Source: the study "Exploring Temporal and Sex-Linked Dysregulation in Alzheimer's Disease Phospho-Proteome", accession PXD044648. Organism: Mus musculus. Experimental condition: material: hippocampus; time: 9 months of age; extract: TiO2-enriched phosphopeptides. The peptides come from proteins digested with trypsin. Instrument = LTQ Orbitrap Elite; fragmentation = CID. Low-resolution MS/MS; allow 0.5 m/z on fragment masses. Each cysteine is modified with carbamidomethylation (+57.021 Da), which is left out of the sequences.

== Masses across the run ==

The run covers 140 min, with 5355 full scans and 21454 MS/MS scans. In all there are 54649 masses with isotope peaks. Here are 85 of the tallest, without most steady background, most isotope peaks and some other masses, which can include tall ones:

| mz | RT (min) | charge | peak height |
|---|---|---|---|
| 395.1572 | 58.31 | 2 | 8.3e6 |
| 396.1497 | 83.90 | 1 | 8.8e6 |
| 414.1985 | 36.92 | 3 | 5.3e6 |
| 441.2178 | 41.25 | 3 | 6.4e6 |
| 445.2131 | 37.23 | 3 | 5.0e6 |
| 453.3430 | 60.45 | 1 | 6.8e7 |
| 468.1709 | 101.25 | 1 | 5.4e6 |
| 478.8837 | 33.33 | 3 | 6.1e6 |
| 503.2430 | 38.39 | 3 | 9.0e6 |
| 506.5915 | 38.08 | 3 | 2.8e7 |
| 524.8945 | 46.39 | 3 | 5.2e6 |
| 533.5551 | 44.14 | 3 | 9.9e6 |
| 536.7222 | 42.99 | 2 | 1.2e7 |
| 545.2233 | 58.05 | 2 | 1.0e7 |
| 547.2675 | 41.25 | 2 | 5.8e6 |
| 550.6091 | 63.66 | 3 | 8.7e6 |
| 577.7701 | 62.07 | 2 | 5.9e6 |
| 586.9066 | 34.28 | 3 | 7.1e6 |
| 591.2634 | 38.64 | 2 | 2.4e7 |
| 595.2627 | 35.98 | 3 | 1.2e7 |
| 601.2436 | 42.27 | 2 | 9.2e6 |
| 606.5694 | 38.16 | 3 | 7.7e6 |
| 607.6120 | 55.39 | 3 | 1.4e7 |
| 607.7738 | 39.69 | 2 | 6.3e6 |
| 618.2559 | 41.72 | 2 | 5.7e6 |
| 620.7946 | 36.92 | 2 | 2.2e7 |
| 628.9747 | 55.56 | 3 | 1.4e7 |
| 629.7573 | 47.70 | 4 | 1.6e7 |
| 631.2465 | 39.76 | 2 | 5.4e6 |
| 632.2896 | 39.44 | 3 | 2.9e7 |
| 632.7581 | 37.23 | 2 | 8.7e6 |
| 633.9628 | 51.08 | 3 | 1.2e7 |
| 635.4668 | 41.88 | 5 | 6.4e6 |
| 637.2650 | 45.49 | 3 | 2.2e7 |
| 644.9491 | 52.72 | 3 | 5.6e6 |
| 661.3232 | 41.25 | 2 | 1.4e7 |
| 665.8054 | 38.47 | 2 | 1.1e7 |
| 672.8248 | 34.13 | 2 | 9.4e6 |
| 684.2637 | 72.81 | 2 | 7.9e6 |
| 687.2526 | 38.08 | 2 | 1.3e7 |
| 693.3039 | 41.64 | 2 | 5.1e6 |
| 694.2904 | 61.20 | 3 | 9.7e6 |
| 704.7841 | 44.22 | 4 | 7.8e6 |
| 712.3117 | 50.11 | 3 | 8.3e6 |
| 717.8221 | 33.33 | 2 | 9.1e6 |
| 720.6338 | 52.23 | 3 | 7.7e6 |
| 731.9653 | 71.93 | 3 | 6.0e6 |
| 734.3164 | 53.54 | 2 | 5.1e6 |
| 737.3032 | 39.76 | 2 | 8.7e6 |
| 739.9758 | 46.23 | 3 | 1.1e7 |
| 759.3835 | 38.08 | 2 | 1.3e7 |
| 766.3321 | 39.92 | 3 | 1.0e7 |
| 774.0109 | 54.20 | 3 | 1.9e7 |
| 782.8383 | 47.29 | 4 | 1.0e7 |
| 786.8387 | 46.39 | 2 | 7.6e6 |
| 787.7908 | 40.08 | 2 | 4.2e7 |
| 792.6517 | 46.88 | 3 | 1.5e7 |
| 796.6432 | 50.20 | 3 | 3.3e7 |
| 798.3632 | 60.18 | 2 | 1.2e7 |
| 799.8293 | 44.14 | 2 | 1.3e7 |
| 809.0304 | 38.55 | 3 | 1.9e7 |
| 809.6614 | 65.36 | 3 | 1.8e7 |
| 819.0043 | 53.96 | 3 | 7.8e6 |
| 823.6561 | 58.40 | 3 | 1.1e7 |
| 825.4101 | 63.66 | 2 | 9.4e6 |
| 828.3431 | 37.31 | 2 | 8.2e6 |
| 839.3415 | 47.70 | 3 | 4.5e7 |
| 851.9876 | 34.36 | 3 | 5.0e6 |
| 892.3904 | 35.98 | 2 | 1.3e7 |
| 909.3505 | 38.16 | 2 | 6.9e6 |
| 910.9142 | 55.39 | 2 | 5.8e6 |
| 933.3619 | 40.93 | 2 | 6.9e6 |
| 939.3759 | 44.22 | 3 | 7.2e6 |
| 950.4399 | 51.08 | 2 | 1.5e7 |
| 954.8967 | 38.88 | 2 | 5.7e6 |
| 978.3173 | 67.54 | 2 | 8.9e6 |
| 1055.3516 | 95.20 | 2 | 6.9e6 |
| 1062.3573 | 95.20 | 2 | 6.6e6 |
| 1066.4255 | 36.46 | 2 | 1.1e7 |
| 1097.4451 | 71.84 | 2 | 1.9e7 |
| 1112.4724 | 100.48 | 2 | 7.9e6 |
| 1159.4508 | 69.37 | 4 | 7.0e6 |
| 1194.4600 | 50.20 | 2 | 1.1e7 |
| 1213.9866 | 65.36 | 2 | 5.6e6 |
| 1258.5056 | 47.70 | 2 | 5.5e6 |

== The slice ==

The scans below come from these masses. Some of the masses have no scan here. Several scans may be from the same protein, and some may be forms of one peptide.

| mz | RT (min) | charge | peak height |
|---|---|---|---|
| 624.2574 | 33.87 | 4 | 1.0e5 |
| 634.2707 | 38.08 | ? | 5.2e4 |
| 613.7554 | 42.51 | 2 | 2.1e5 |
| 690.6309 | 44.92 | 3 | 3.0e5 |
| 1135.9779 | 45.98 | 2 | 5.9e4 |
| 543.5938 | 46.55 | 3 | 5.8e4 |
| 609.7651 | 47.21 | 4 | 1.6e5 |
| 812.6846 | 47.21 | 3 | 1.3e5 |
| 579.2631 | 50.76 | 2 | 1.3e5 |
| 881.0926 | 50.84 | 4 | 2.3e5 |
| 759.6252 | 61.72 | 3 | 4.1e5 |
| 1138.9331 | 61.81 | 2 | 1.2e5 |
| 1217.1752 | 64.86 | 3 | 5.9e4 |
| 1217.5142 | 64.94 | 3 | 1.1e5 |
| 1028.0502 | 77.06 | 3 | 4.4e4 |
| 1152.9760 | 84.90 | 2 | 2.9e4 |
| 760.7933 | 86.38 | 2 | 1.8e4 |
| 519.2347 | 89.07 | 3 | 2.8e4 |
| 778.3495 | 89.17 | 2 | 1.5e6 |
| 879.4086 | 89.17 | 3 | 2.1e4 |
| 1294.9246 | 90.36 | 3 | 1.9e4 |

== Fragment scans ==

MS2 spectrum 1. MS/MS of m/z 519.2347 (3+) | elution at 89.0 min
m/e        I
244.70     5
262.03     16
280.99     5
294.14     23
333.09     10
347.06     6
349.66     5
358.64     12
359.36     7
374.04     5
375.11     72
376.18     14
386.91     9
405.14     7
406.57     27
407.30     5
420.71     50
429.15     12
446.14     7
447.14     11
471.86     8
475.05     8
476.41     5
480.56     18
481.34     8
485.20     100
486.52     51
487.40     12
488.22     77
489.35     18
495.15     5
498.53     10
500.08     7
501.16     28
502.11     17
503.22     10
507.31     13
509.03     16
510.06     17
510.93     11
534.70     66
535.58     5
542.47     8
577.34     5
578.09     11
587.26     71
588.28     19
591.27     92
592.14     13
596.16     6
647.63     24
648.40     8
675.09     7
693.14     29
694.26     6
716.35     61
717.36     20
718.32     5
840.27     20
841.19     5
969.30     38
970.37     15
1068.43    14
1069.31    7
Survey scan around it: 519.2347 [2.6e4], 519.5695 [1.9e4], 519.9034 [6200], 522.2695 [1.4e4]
Identified fragments: y2 +DK = 262.03; y3 +I = 375.11; y4 +I = 488.22; y4(2+) = 244.70; y5 +V = 587.26; y5(2+) = 294.14; y6 +E = 716.35; y6(2+) = 358.64; y8(2+) +PF = 480.56; b4 = 509.03; b5 +S = 596.16; b6 +P = 693.14; b6(2+) = 347.06; b7 +F = 840.27; b7(2+) = 420.71; b8 +E = 969.30; b8(2+) = 485.20; b9 +V = 1068.43; b9(2+) = 534.70; b10(2+) +I = 591.27; b11(2+) +I = 647.63; y6-H2O(2+) = 349.66; y8-H2O(2+) = 471.86; b5-H2O = 578.09; b6-H2O = 675.09; b10-H3PO4(2+) = 542.47; p-H3PO4(3+) = 486.52; y3+i = 376.18; y4+i = 489.35; y5+i = 588.28; b6+i = 694.26; y6+i = 717.36; b7+i = 841.19; b9+i = 1069.31
Likeliest peptide: DS[Phospho]PESPFEVIIDK
ID confidence: 0.85
Next best: DSPES[Phospho]PFEVIIDK 0.15
Positional isomers that this scan does not fully resolve.

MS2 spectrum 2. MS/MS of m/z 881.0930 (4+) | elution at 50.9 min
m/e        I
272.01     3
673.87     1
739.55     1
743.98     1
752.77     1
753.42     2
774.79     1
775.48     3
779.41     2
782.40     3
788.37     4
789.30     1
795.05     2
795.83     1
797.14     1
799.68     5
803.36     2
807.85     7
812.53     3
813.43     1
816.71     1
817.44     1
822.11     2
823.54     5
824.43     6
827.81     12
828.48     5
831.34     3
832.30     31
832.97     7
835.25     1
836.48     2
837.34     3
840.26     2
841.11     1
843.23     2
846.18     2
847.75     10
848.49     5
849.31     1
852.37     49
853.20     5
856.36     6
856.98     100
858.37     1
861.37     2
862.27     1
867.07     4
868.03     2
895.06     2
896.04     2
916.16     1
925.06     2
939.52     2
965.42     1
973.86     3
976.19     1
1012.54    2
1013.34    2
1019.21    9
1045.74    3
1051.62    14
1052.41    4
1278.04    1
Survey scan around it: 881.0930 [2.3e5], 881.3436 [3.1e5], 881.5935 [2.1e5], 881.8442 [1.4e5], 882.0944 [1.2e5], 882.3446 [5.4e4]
Identified fragments: y2 +PR = 272.01; b6 = 775.48; b22(3+) = 852.37; y7-H3PO4 = 812.53; b28-H3PO4(3+) = 1051.62; p-H3PO4(4+) = 856.98; y7-H3PO4+i = 813.43
Likeliest peptide: LDHELS[Phospho]LDRESEAGTGSS[Phospho]EHEDGEREGS[Phospho]PR
ID confidence: 0.25
Next best: LDHELS[Phospho]LDRESEAGTGS[Phospho]SEHEDGEREGS[Phospho]PR 0.20; LDHELSLDRES[Phospho]EAGTGSS[Phospho]EHEDGEREGS[Phospho]PR 0.10; LDHELSLDRES[Phospho]EAGTGS[Phospho]SEHEDGEREGS[Phospho]PR 0.05
Positional isomers that this scan does not fully resolve.

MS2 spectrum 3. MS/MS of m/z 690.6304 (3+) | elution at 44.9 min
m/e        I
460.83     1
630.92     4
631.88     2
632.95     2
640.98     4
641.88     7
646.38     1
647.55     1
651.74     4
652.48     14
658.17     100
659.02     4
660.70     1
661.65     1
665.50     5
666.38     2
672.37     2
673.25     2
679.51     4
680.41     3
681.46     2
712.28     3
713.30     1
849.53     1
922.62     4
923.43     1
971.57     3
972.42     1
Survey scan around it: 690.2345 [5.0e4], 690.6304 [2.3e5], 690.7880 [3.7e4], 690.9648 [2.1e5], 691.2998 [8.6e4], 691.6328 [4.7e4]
Identified fragments: y16(2+) = 971.57; b6 = 712.28; y16-H3PO4(2+) = 922.62; p-H3PO4(3+) = 658.17; b6+i = 713.30
Likeliest peptide: KPEIEDVGS[Phospho]DEEEEEKK
ID confidence: 0.65
Next best: none

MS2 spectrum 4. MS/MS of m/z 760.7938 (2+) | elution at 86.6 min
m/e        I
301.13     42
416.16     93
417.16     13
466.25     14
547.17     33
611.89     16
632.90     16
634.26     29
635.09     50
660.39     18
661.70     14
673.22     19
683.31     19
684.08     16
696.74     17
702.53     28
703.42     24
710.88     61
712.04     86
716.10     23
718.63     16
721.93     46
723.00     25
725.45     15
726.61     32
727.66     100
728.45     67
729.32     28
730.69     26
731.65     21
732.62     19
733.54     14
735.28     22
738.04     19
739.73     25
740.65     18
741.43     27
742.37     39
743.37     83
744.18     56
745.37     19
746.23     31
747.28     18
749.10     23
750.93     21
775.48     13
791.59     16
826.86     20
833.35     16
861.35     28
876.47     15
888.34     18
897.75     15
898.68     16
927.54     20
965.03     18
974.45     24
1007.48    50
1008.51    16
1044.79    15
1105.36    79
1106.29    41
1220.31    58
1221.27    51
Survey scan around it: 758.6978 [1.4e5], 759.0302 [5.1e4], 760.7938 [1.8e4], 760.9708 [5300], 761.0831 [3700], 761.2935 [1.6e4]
Identified fragments: y3 +PGQ = 301.13; y4 +D = 416.16; y5 +M = 547.17; y6 +L = 660.39; y8 +LD = 888.34; b6 = 746.23; b7 +D = 861.35; b8 +L = 974.45; b9 +M = 1105.36; b10 +D = 1220.31; b9-H3PO4 = 1007.48; p-H3PO4(2+) = 712.04; y4+i = 417.16; b6+i = 747.28; b9-H3PO4+i = 1008.51; b9+i = 1106.29; b10+i = 1221.27
Likeliest peptide: M[Oxidation]FGS[Phospho]NLDLMDPGQ
ID confidence: 0.99
Next best: none

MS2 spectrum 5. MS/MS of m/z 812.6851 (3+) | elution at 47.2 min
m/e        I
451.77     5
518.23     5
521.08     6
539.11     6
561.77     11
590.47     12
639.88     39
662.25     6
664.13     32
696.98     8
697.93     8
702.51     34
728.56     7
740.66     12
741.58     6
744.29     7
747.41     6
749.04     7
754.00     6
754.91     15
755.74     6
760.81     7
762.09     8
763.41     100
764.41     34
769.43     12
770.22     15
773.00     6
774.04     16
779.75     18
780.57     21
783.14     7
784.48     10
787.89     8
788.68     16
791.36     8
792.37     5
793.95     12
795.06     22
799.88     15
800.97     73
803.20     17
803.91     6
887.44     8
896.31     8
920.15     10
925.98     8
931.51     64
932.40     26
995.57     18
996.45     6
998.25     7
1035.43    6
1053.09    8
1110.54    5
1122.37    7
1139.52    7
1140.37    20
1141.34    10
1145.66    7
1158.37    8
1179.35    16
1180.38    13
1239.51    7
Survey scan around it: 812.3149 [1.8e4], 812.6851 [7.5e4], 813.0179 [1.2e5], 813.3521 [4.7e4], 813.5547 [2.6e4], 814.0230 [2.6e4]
Identified fragments: y5 = 662.25; y6 +E = 791.36; y8 +DE = 1035.43; y8(2+) = 518.23; y9 +S = 1122.37; y9(2+) = 561.77; y10 +G = 1179.35; y10(2+) = 590.47; y11(2+) +V = 639.88; y13(2+) +ED = 762.09; y16(2+) +PEI = 931.51; y17(2+) +K = 995.57; y17(3+) = 664.13; y18(2+) +D = 1053.09; y18(3+) = 702.51; y19(2+) +D = 1110.54; b10 = 1158.37; b8-H2O = 896.31; b10-H2O = 1140.37; b11-H2O = 1239.51; y6+i = 792.37; b10-H2O+i = 1141.34; y10+i = 1180.38
Likeliest peptide: ESDDKPEIEDVGSDEEEEEKK
ID confidence: 0.99
Next best: none

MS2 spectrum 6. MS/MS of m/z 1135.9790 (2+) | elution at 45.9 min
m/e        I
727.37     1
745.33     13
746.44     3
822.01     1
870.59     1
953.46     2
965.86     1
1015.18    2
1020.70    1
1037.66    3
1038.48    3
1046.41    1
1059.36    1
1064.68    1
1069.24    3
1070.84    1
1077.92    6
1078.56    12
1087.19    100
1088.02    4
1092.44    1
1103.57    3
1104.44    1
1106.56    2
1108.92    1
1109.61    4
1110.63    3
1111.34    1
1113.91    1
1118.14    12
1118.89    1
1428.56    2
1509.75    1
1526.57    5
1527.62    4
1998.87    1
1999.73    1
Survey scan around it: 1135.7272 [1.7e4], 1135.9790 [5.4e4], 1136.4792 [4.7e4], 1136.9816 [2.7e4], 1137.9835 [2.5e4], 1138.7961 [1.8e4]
Identified fragments: y7 = 745.33; b15 = 1526.57; y10-H2O = 1109.61; b12-H3PO4 = 1046.41; b15-H3PO4 = 1428.56; b21-H3PO4 = 1998.87; p-H3PO4(2+) = 1087.19; y7+i = 746.44; b15+i = 1527.62; b21-H3PO4+i = 1999.73
Likeliest peptide: [Acetyl]-AESGGSSGSSQS[Phospho]PERPSSLADR
ID confidence: 0.55
Next best: [Acetyl]-AESGGSSGSS[Phospho]QSPERPSSLADR 0.15; [Acetyl]-AESGGSS[Phospho]GSSQSPERPSSLADR 0.10; [Acetyl]-AESGGSSGS[Phospho]SQSPERPSSLADR 0.05
Positional isomers that this scan does not fully resolve.

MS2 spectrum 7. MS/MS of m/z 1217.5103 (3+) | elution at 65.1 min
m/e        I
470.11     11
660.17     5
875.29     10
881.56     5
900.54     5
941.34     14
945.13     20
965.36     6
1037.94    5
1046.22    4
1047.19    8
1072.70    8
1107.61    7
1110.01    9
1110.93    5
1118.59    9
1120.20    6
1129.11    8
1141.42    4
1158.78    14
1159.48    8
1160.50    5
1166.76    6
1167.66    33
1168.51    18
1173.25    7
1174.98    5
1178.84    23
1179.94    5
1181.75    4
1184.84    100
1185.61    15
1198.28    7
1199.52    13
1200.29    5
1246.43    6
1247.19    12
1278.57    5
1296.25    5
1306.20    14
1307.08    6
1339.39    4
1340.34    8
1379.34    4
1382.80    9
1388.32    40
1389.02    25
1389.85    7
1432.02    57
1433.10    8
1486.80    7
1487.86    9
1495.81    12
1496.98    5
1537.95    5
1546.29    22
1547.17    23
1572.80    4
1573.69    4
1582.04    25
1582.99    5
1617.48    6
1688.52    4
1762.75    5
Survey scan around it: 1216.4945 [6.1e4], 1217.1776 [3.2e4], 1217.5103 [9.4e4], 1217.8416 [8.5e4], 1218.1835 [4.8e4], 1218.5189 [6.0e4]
Identified fragments: y10 = 941.34; y20(2+) = 881.56; b20(2+) = 945.13; b23(2+) +PSA = 1072.70; b24(2+) +L = 1129.11; b32(2+) = 1432.02; y14-H3PO4 = 1181.75; y27-H2O(2+) = 1174.98; y28-H3PO4(2+) = 1178.84; b24-H2O(2+) = 1120.20; b30-H3PO4(2+) = 1306.20; b35-H3PO4(2+) = 1547.17; p-H3PO4(3+) = 1184.84
Likeliest peptide: AESSAATQS[Phospho]PSVSSSSSGAEPSALGGGGGS[Phospho]PGACPALGAK at M+1
ID confidence: 0.15
Next best: AESSAATQS[Phospho]PSVSSSSSGAEPS[Phospho]ALGGGGGSPGACPALGAK at M+1 0.10
Positional isomers that this scan does not fully resolve.

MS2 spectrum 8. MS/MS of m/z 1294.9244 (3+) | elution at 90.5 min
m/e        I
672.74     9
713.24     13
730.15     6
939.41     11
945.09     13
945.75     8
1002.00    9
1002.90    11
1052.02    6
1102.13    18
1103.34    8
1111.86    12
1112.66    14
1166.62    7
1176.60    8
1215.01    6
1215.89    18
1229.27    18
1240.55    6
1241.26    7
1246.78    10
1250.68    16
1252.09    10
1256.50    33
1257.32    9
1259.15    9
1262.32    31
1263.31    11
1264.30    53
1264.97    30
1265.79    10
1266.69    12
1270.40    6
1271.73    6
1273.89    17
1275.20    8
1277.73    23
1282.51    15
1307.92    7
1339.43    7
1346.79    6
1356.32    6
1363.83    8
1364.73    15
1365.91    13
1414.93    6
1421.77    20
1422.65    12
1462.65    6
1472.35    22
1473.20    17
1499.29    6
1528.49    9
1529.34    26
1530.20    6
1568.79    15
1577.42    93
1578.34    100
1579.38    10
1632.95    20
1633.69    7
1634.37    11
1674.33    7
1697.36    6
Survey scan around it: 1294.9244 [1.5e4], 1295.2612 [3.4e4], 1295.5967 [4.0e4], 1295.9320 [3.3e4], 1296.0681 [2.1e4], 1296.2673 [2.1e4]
Identified fragments: y18(2+) = 1002.00; y20(2+) +TV = 1102.13; y23(2+) +AGV = 1215.89; y24(2+) +P = 1264.30; y25(2+) +S = 1307.92; y27(2+) +DL = 1421.77; y28(2+) +T = 1472.35; y30(2+) +PL = 1577.42; y23-H3PO4(2+) = 1166.62; y24-H3PO4(2+) = 1215.01; b6-NH3 = 713.24; y30-H3PO4(2+) or y29(2+) = 1528.49; p-H3PO4(3+) = 1262.32
Likeliest peptide: QEESQQPLTDLSPAGVTVLGAFGDS[Phospho]PTPTPDHEEPR
ID confidence: 0.35
Next best: QEESQQPLTDLSPAGVTVLGAFGDSPTPT[Phospho]PDHEEPR 0.30; QEESQQPLTDLSPAGVTVLGAFGDSPT[Phospho]PTPDHEEPR 0.25
Positional isomers that this scan does not fully resolve.

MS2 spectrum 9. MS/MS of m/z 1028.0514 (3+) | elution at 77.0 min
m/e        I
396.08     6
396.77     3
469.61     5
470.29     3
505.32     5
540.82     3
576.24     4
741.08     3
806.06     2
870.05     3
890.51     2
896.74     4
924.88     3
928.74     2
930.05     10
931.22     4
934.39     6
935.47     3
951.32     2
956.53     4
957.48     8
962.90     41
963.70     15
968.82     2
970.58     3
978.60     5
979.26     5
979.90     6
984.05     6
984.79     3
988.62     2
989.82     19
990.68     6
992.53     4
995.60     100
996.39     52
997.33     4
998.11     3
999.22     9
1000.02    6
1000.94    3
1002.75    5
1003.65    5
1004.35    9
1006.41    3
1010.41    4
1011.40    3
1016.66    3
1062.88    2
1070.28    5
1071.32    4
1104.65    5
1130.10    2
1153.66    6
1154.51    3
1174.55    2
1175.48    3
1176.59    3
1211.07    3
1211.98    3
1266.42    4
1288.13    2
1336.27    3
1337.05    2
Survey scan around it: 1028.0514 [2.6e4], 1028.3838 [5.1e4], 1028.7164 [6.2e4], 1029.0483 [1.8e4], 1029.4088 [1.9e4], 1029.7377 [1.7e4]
Identified fragments: y13(2+) = 741.08; y15(2+) +EE = 870.05; y16(2+) +E = 934.39; y17(2+) +E = 999.22; y20(2+) +S[Phospho]AA = 1153.66; y25(3+) = 1004.35; y17-H2O(2+) = 989.82; y20-H3PO4(2+) = 1104.65; p-H3PO4(3+) = 995.60
Likeliest peptide: AQNS[Phospho]T[Phospho]DS[Phospho]AAEEEEEAEAAAFPEAYRR
ID confidence: 0.95
Next best: none

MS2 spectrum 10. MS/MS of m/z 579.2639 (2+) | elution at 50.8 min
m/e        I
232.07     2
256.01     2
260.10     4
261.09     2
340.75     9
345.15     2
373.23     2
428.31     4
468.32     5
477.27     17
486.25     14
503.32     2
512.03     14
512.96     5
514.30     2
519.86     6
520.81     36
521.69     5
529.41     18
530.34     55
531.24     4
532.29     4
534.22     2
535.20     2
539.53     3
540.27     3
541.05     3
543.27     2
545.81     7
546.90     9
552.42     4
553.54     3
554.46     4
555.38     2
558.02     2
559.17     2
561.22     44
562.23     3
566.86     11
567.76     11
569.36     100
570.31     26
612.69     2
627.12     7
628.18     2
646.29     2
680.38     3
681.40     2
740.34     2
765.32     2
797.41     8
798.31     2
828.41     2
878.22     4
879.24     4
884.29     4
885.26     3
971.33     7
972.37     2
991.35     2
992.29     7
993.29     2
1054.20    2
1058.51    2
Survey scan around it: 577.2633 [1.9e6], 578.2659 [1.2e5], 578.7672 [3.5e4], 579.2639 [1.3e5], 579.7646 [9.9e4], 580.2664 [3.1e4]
Identified fragments: y2 +GR = 232.07; y3 +L = 345.15; y4 +S[Phospho] = 512.03; y5 +D = 627.12; y6 +L = 740.34; y7 +G = 797.41; y8 +S = 884.29; y9 +S = 971.33; y9(2+) = 486.25; b7 = 646.29; y9-H2O(2+) = 477.27; y10-H2O(2+) = 520.81; b3-H2O = 256.01; b9-H3PO4 = 828.41; y5-H3PO4 or y10(2+) = 529.41; p-H3PO4(2+) = 530.34; y4+i = 512.96; y7+i = 798.31; y9+i = 972.37
Likeliest peptide: VSSSGLDS[Phospho]LGR
ID confidence: 0.99
Next best: none

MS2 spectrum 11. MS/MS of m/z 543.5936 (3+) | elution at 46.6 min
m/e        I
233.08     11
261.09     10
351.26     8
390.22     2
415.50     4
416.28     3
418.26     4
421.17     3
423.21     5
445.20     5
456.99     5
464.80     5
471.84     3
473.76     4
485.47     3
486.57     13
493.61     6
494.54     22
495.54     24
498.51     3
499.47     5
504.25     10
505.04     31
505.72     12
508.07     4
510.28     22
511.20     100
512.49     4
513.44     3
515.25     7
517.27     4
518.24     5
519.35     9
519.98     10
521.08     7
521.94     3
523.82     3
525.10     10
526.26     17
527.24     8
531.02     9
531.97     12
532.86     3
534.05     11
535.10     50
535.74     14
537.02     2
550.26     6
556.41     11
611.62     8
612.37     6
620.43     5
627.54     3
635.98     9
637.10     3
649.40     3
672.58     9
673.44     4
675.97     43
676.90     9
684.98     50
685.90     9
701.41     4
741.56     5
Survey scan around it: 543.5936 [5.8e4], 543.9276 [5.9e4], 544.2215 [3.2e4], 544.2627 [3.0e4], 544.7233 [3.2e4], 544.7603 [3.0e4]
Identified fragments: y4 = 418.26; y5 +V = 517.27; y7 +PS = 701.41; y10(2+) +SRS[Phospho] = 556.41; y12(2+) +EQ = 684.98; b2 +FL = 261.09; b3 +E = 390.22; b4 +Q = 518.24; y12-H3PO4(2+) = 635.98; y12-H2O(2+) = 675.97; b12-H3PO4(2+) = 649.40; a2 = 233.08; p-H3PO4(3+) = 511.20
Likeliest peptide: FLEQSRS[Phospho]PSVSPSK
ID confidence: 0.95
Next best: none

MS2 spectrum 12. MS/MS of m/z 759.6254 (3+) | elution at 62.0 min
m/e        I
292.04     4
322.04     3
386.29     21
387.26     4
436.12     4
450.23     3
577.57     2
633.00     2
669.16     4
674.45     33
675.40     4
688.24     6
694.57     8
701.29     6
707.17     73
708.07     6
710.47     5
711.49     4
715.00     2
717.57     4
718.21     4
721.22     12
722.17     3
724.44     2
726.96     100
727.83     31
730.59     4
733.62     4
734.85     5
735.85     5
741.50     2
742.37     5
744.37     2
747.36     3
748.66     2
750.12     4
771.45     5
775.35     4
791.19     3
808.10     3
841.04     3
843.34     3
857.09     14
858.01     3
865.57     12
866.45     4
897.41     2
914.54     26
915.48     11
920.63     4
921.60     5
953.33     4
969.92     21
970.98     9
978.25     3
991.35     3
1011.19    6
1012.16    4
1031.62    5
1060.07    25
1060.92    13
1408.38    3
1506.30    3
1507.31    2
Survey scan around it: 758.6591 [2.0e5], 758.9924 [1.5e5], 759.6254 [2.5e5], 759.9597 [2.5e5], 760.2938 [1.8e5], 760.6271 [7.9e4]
Identified fragments: y5 = 674.45; y6 +P = 771.45; y6(2+) = 386.29; y12(2+) = 775.35; y13(2+) +Y = 857.09; y14(2+) +D = 914.54; y16(2+) +YQ = 1060.07; y16(3+) = 707.17; b3 +SAY = 322.04; b4 +Q = 450.23; b7 +DYD = 843.34; b12 = 1506.30; y13-H3PO4(2+) = 808.10; y14-H3PO4(2+) = 865.57; y16-H3PO4(2+) = 1011.19; b12-H3PO4 = 1408.38; p-H3PO4(3+) = 726.96; y5+i = 675.40; b12+i = 1507.31
Likeliest peptide: SAYQDYDS[Phospho]DS[Phospho]DVPEELKR
ID confidence: 0.99
Next best: none

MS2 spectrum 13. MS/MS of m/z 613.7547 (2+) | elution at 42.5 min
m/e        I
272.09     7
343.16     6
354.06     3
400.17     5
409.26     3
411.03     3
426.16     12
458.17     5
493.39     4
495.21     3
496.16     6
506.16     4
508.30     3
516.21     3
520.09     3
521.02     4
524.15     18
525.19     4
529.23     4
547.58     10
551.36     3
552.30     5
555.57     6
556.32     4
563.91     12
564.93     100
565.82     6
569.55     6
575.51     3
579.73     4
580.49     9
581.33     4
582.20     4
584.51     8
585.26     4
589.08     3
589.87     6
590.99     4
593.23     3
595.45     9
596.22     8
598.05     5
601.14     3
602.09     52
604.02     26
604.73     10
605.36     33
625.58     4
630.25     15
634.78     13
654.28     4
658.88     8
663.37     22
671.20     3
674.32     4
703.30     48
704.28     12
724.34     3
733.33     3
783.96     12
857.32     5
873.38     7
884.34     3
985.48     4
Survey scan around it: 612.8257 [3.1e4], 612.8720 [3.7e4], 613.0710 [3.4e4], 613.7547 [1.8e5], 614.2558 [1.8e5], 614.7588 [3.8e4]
Identified fragments: y2 +PR = 272.09; y3 +A = 343.16; y4 +D = 458.17; y5 +A = 529.23; y7 +SS = 703.30; y9 +GI = 873.38; b3 +S[Phospho]DA = 354.06; b4 +G = 411.03; b5 +I = 524.15; b9 = 884.34; b5-H3PO4 = 426.16; b5-H2O = 506.16; b6-H2O = 593.23; b8-H3PO4 = 671.20; b10-H3PO4 = 857.32; a5 = 496.16; p-H3PO4(2+) = 564.93; p-H2O(2+) = 604.73; b5+i = 525.19; y7+i = 704.28
Likeliest peptide: S[Phospho]DAGISSADAPR
ID confidence: 0.99
Next best: none

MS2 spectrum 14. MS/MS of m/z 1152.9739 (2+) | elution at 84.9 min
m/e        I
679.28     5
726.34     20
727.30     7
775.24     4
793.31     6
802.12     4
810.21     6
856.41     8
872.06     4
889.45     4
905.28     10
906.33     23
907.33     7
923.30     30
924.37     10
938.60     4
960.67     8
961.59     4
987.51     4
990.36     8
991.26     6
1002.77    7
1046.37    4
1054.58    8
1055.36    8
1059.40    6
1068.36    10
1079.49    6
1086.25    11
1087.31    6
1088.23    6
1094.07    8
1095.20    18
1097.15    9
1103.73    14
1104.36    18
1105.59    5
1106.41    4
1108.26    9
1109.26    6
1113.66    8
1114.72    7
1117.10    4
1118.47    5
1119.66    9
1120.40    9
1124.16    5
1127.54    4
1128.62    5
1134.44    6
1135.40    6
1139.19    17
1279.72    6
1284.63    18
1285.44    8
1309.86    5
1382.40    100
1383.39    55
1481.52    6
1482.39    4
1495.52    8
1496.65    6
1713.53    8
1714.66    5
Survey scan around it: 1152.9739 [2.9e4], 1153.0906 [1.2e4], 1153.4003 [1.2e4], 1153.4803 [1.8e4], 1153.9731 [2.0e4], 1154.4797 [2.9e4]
Identified fragments: y6 = 726.34; y8 +PS[Phospho] = 990.36; y10 +QS[Phospho] = 1285.44; y11 +P = 1382.40; y12 +I = 1495.52; y14 +SM = 1713.53; b5 = 679.28; b6 +M = 810.21; b7 +I = 923.30; y9-H3PO4 = 1059.40; y11-H3PO4 = 1284.63; b6-NH3 = 793.31; b7-H2O = 905.28; b7-NH3 = 906.33; b12-H3PO4 = 1481.52; a9 = 1120.40; p-H3PO4(2+) = 1104.36; y6+i = 727.30; b7-NH3+i = 907.33; b7+i = 924.37; y8+i = 991.26; y11+i = 1383.39; b12-H3PO4+i = 1482.39; y12+i = 1496.65; y14+i = 1714.66
Likeliest peptide: NWYQSMIPQS[Phospho]PS[Phospho]PPLDER
ID confidence: 0.99
Next best: none

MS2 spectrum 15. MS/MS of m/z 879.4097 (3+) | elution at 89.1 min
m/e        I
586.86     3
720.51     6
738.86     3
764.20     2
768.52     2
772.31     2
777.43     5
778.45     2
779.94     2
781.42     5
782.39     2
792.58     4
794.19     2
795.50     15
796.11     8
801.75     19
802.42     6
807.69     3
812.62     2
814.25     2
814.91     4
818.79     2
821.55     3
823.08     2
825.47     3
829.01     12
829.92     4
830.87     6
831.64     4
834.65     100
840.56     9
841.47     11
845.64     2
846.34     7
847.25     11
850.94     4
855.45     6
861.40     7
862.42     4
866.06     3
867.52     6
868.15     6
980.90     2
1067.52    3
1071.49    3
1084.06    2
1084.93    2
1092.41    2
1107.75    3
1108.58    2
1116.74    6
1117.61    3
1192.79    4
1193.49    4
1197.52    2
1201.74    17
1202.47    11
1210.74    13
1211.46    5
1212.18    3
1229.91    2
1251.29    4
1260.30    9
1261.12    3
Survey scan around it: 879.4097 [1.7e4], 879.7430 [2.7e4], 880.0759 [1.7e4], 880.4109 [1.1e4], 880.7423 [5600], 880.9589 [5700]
Identified fragments: y11 = 1197.52; b9 = 1071.49; b23(2+) = 1260.30; b22-H2O(2+) or y22-H2O(2+) = 1201.74; y22(2+) or b22(2+) = 1210.74; p-H3PO4(3+) = 847.25
Likeliest peptide: DTQYHPTDITGPLNLS[Phospho]DPSVSTVV
ID confidence: 0.40
Next best: DTQYHPTDITGPLNLSDPS[Phospho]VSTVV 0.35; DTQYHPTDITGPLNLSDPSVS[Phospho]TVV 0.05
Positional isomers that this scan does not fully resolve.

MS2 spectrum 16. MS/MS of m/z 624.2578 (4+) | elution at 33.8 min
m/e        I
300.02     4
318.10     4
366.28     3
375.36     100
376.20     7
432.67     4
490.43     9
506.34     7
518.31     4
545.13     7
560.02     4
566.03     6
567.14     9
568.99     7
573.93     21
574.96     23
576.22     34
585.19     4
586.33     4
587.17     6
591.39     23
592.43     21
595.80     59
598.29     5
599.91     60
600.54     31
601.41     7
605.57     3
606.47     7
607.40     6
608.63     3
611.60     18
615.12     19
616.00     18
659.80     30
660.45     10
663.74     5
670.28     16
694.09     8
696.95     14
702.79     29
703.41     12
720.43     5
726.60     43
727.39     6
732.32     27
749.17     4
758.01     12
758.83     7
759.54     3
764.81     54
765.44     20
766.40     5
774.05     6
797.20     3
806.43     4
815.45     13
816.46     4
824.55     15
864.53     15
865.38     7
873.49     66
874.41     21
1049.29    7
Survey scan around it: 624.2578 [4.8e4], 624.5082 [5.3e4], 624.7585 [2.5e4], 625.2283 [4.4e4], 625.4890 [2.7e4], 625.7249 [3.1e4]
Identified fragments: y4 = 506.34; y6(2+) +SR = 375.36; y7 +D = 864.53; y8(2+) +D = 490.43; y10(2+) +SD = 591.39; y17(3+) = 659.80; y18(3+) +E = 702.79; y19(3+) +A = 726.60; y20(3+) +D = 764.81; b3 +DSD = 318.10; b5 +AE = 518.31; b16(2+) = 873.49; b17(3+) +S = 611.60; b3-H2O = 300.02; b6-H3PO4 = 587.17; b16-H3PO4(2+) = 824.55; y6-NH3 or y20-H3PO4(3+) = 732.32; p-H3PO4(4+) = 599.91; y7+i = 865.38
Likeliest peptide: DSDAES[Phospho]DAGKKESDDDSRPPHR
ID confidence: 0.55
Next best: DSDAESDAGKKES[Phospho]DDDSRPPHR 0.30; DS[Phospho]DAESDAGKKESDDDSRPPHR 0.10
Positional isomers that this scan does not fully resolve.

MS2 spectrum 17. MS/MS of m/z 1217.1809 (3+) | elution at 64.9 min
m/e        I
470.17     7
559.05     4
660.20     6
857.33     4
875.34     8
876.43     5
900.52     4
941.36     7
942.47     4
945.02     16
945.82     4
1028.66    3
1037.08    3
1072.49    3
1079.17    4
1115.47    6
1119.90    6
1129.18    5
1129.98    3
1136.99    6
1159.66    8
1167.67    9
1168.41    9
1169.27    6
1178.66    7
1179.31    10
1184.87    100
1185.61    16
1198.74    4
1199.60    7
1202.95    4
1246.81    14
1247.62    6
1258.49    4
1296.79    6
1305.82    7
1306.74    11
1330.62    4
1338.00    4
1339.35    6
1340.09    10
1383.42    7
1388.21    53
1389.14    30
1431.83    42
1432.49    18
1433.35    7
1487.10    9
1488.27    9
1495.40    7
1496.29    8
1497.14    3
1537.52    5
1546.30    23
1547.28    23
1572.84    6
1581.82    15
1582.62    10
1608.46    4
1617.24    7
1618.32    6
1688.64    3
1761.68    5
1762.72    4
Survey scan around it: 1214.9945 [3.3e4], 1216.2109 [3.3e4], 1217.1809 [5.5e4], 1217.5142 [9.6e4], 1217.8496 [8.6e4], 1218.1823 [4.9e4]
Identified fragments: y10 = 941.36; y20 = 1761.68; b18 = 1688.64; b20(2+) +AE = 945.02; b22(2+) +PS = 1037.08; b23(2+) +A = 1072.49; b24(2+) +L = 1129.18; b32(2+) = 1431.83; b13-H3PO4 = 1185.61; b26-H3PO4(2+) = 1136.99; a12 = 1168.41; p-H3PO4(3+) = 1184.87; y10+i = 942.47; y20+i = 1762.72
Likeliest peptide: AESSAATQS[Phospho]PSVSSSSSGAEPSALGGGGGS[Phospho]PGACPALGAK
ID confidence: 0.20
Next best: AESSAATQS[Phospho]PSVSSSSSGAEPS[Phospho]ALGGGGGSPGACPALGAK 0.10; AESS[Phospho]AATQSPSVSSSSSGAEPSALGGGGGS[Phospho]PGACPALGAK 0.05
Positional isomers that this scan does not fully resolve.

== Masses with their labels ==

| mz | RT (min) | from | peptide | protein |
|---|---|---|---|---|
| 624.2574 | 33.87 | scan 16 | DSDAES[Phospho]DAGKKESDDDSRPPHR (site uncertain) | Mtcl3 |
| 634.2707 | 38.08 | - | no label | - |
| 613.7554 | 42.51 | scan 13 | S[Phospho]DAGISSADAPR | Lingo1 |
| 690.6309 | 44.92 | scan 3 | KPEIEDVGS[Phospho]DEEEEEKK (uncertain) | Hsp90aa1, if the peptide is right |
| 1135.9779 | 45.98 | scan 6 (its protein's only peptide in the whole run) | [Acetyl]-AESGGSSGSSQS[Phospho]PERPSSLADR (site uncertain) | Klhl26 (rests on one peptide) |
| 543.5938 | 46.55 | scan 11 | FLEQSRS[Phospho]PSVSPSK | Vps50 |
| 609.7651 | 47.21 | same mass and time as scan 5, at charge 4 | ESDDKPEIEDVGSDEEEEEKK | Hsp90aa1 |
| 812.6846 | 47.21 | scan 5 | ESDDKPEIEDVGSDEEEEEKK | Hsp90aa1 |
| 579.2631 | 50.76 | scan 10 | VSSSGLDS[Phospho]LGR | Ppfia3 |
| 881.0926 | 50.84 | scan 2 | LDHELS[Phospho]LDRESEAGTGSS[Phospho]EHEDGEREGS[Phospho]PR (only a guess) | Dmxl2, if the peptide is right |
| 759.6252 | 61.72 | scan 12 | SAYQDYDS[Phospho]DS[Phospho]DVPEELKR | Vps50 |
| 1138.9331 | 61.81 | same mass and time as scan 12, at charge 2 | SAYQDYDS[Phospho]DS[Phospho]DVPEELKR | Vps50 |
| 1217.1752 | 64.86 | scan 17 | AESSAATQS[Phospho]PSVSSSSSGAEPSALGGGGGS[Phospho]PGACPALGAK (only a guess) | Rtn3, if the peptide is right |
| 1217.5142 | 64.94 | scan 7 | AESSAATQS[Phospho]PSVSSSSSGAEPSALGGGGGS[Phospho]PGACPALGAK at M+1 (only a guess) | Rtn3, if the peptide is right |
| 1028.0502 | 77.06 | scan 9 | AQNS[Phospho]T[Phospho]DS[Phospho]AAEEEEEAEAAAFPEAYRR | Begain |
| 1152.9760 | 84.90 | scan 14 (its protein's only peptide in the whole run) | NWYQSMIPQS[Phospho]PS[Phospho]PPLDER | Pde4b (rests on one peptide) |
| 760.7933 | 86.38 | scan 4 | M[Oxidation]FGS[Phospho]NLDLMDPGQ | Prkar2a |
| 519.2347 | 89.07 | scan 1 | DS[Phospho]PESPFEVIIDK (site uncertain) | Rtn3 |
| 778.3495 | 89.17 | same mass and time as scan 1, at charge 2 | DS[Phospho]PESPFEVIIDK (site uncertain) | Rtn3 |
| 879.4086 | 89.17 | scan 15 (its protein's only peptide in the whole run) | DTQYHPTDITGPLNLS[Phospho]DPSVSTVV (site uncertain) | Grin1 (rests on one peptide) |
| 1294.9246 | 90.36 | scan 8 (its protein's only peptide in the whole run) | QEESQQPLTDLSPAGVTVLGAFGDS[Phospho]PTPTPDHEEPR (site uncertain) | Pianp (rests on one peptide) |

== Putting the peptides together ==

- Scans 11 and 12: 2 peptides of Syndetin (Vps50, Q8CI71). These scans cover residues 488-501 and 552-569 of its 964 residues.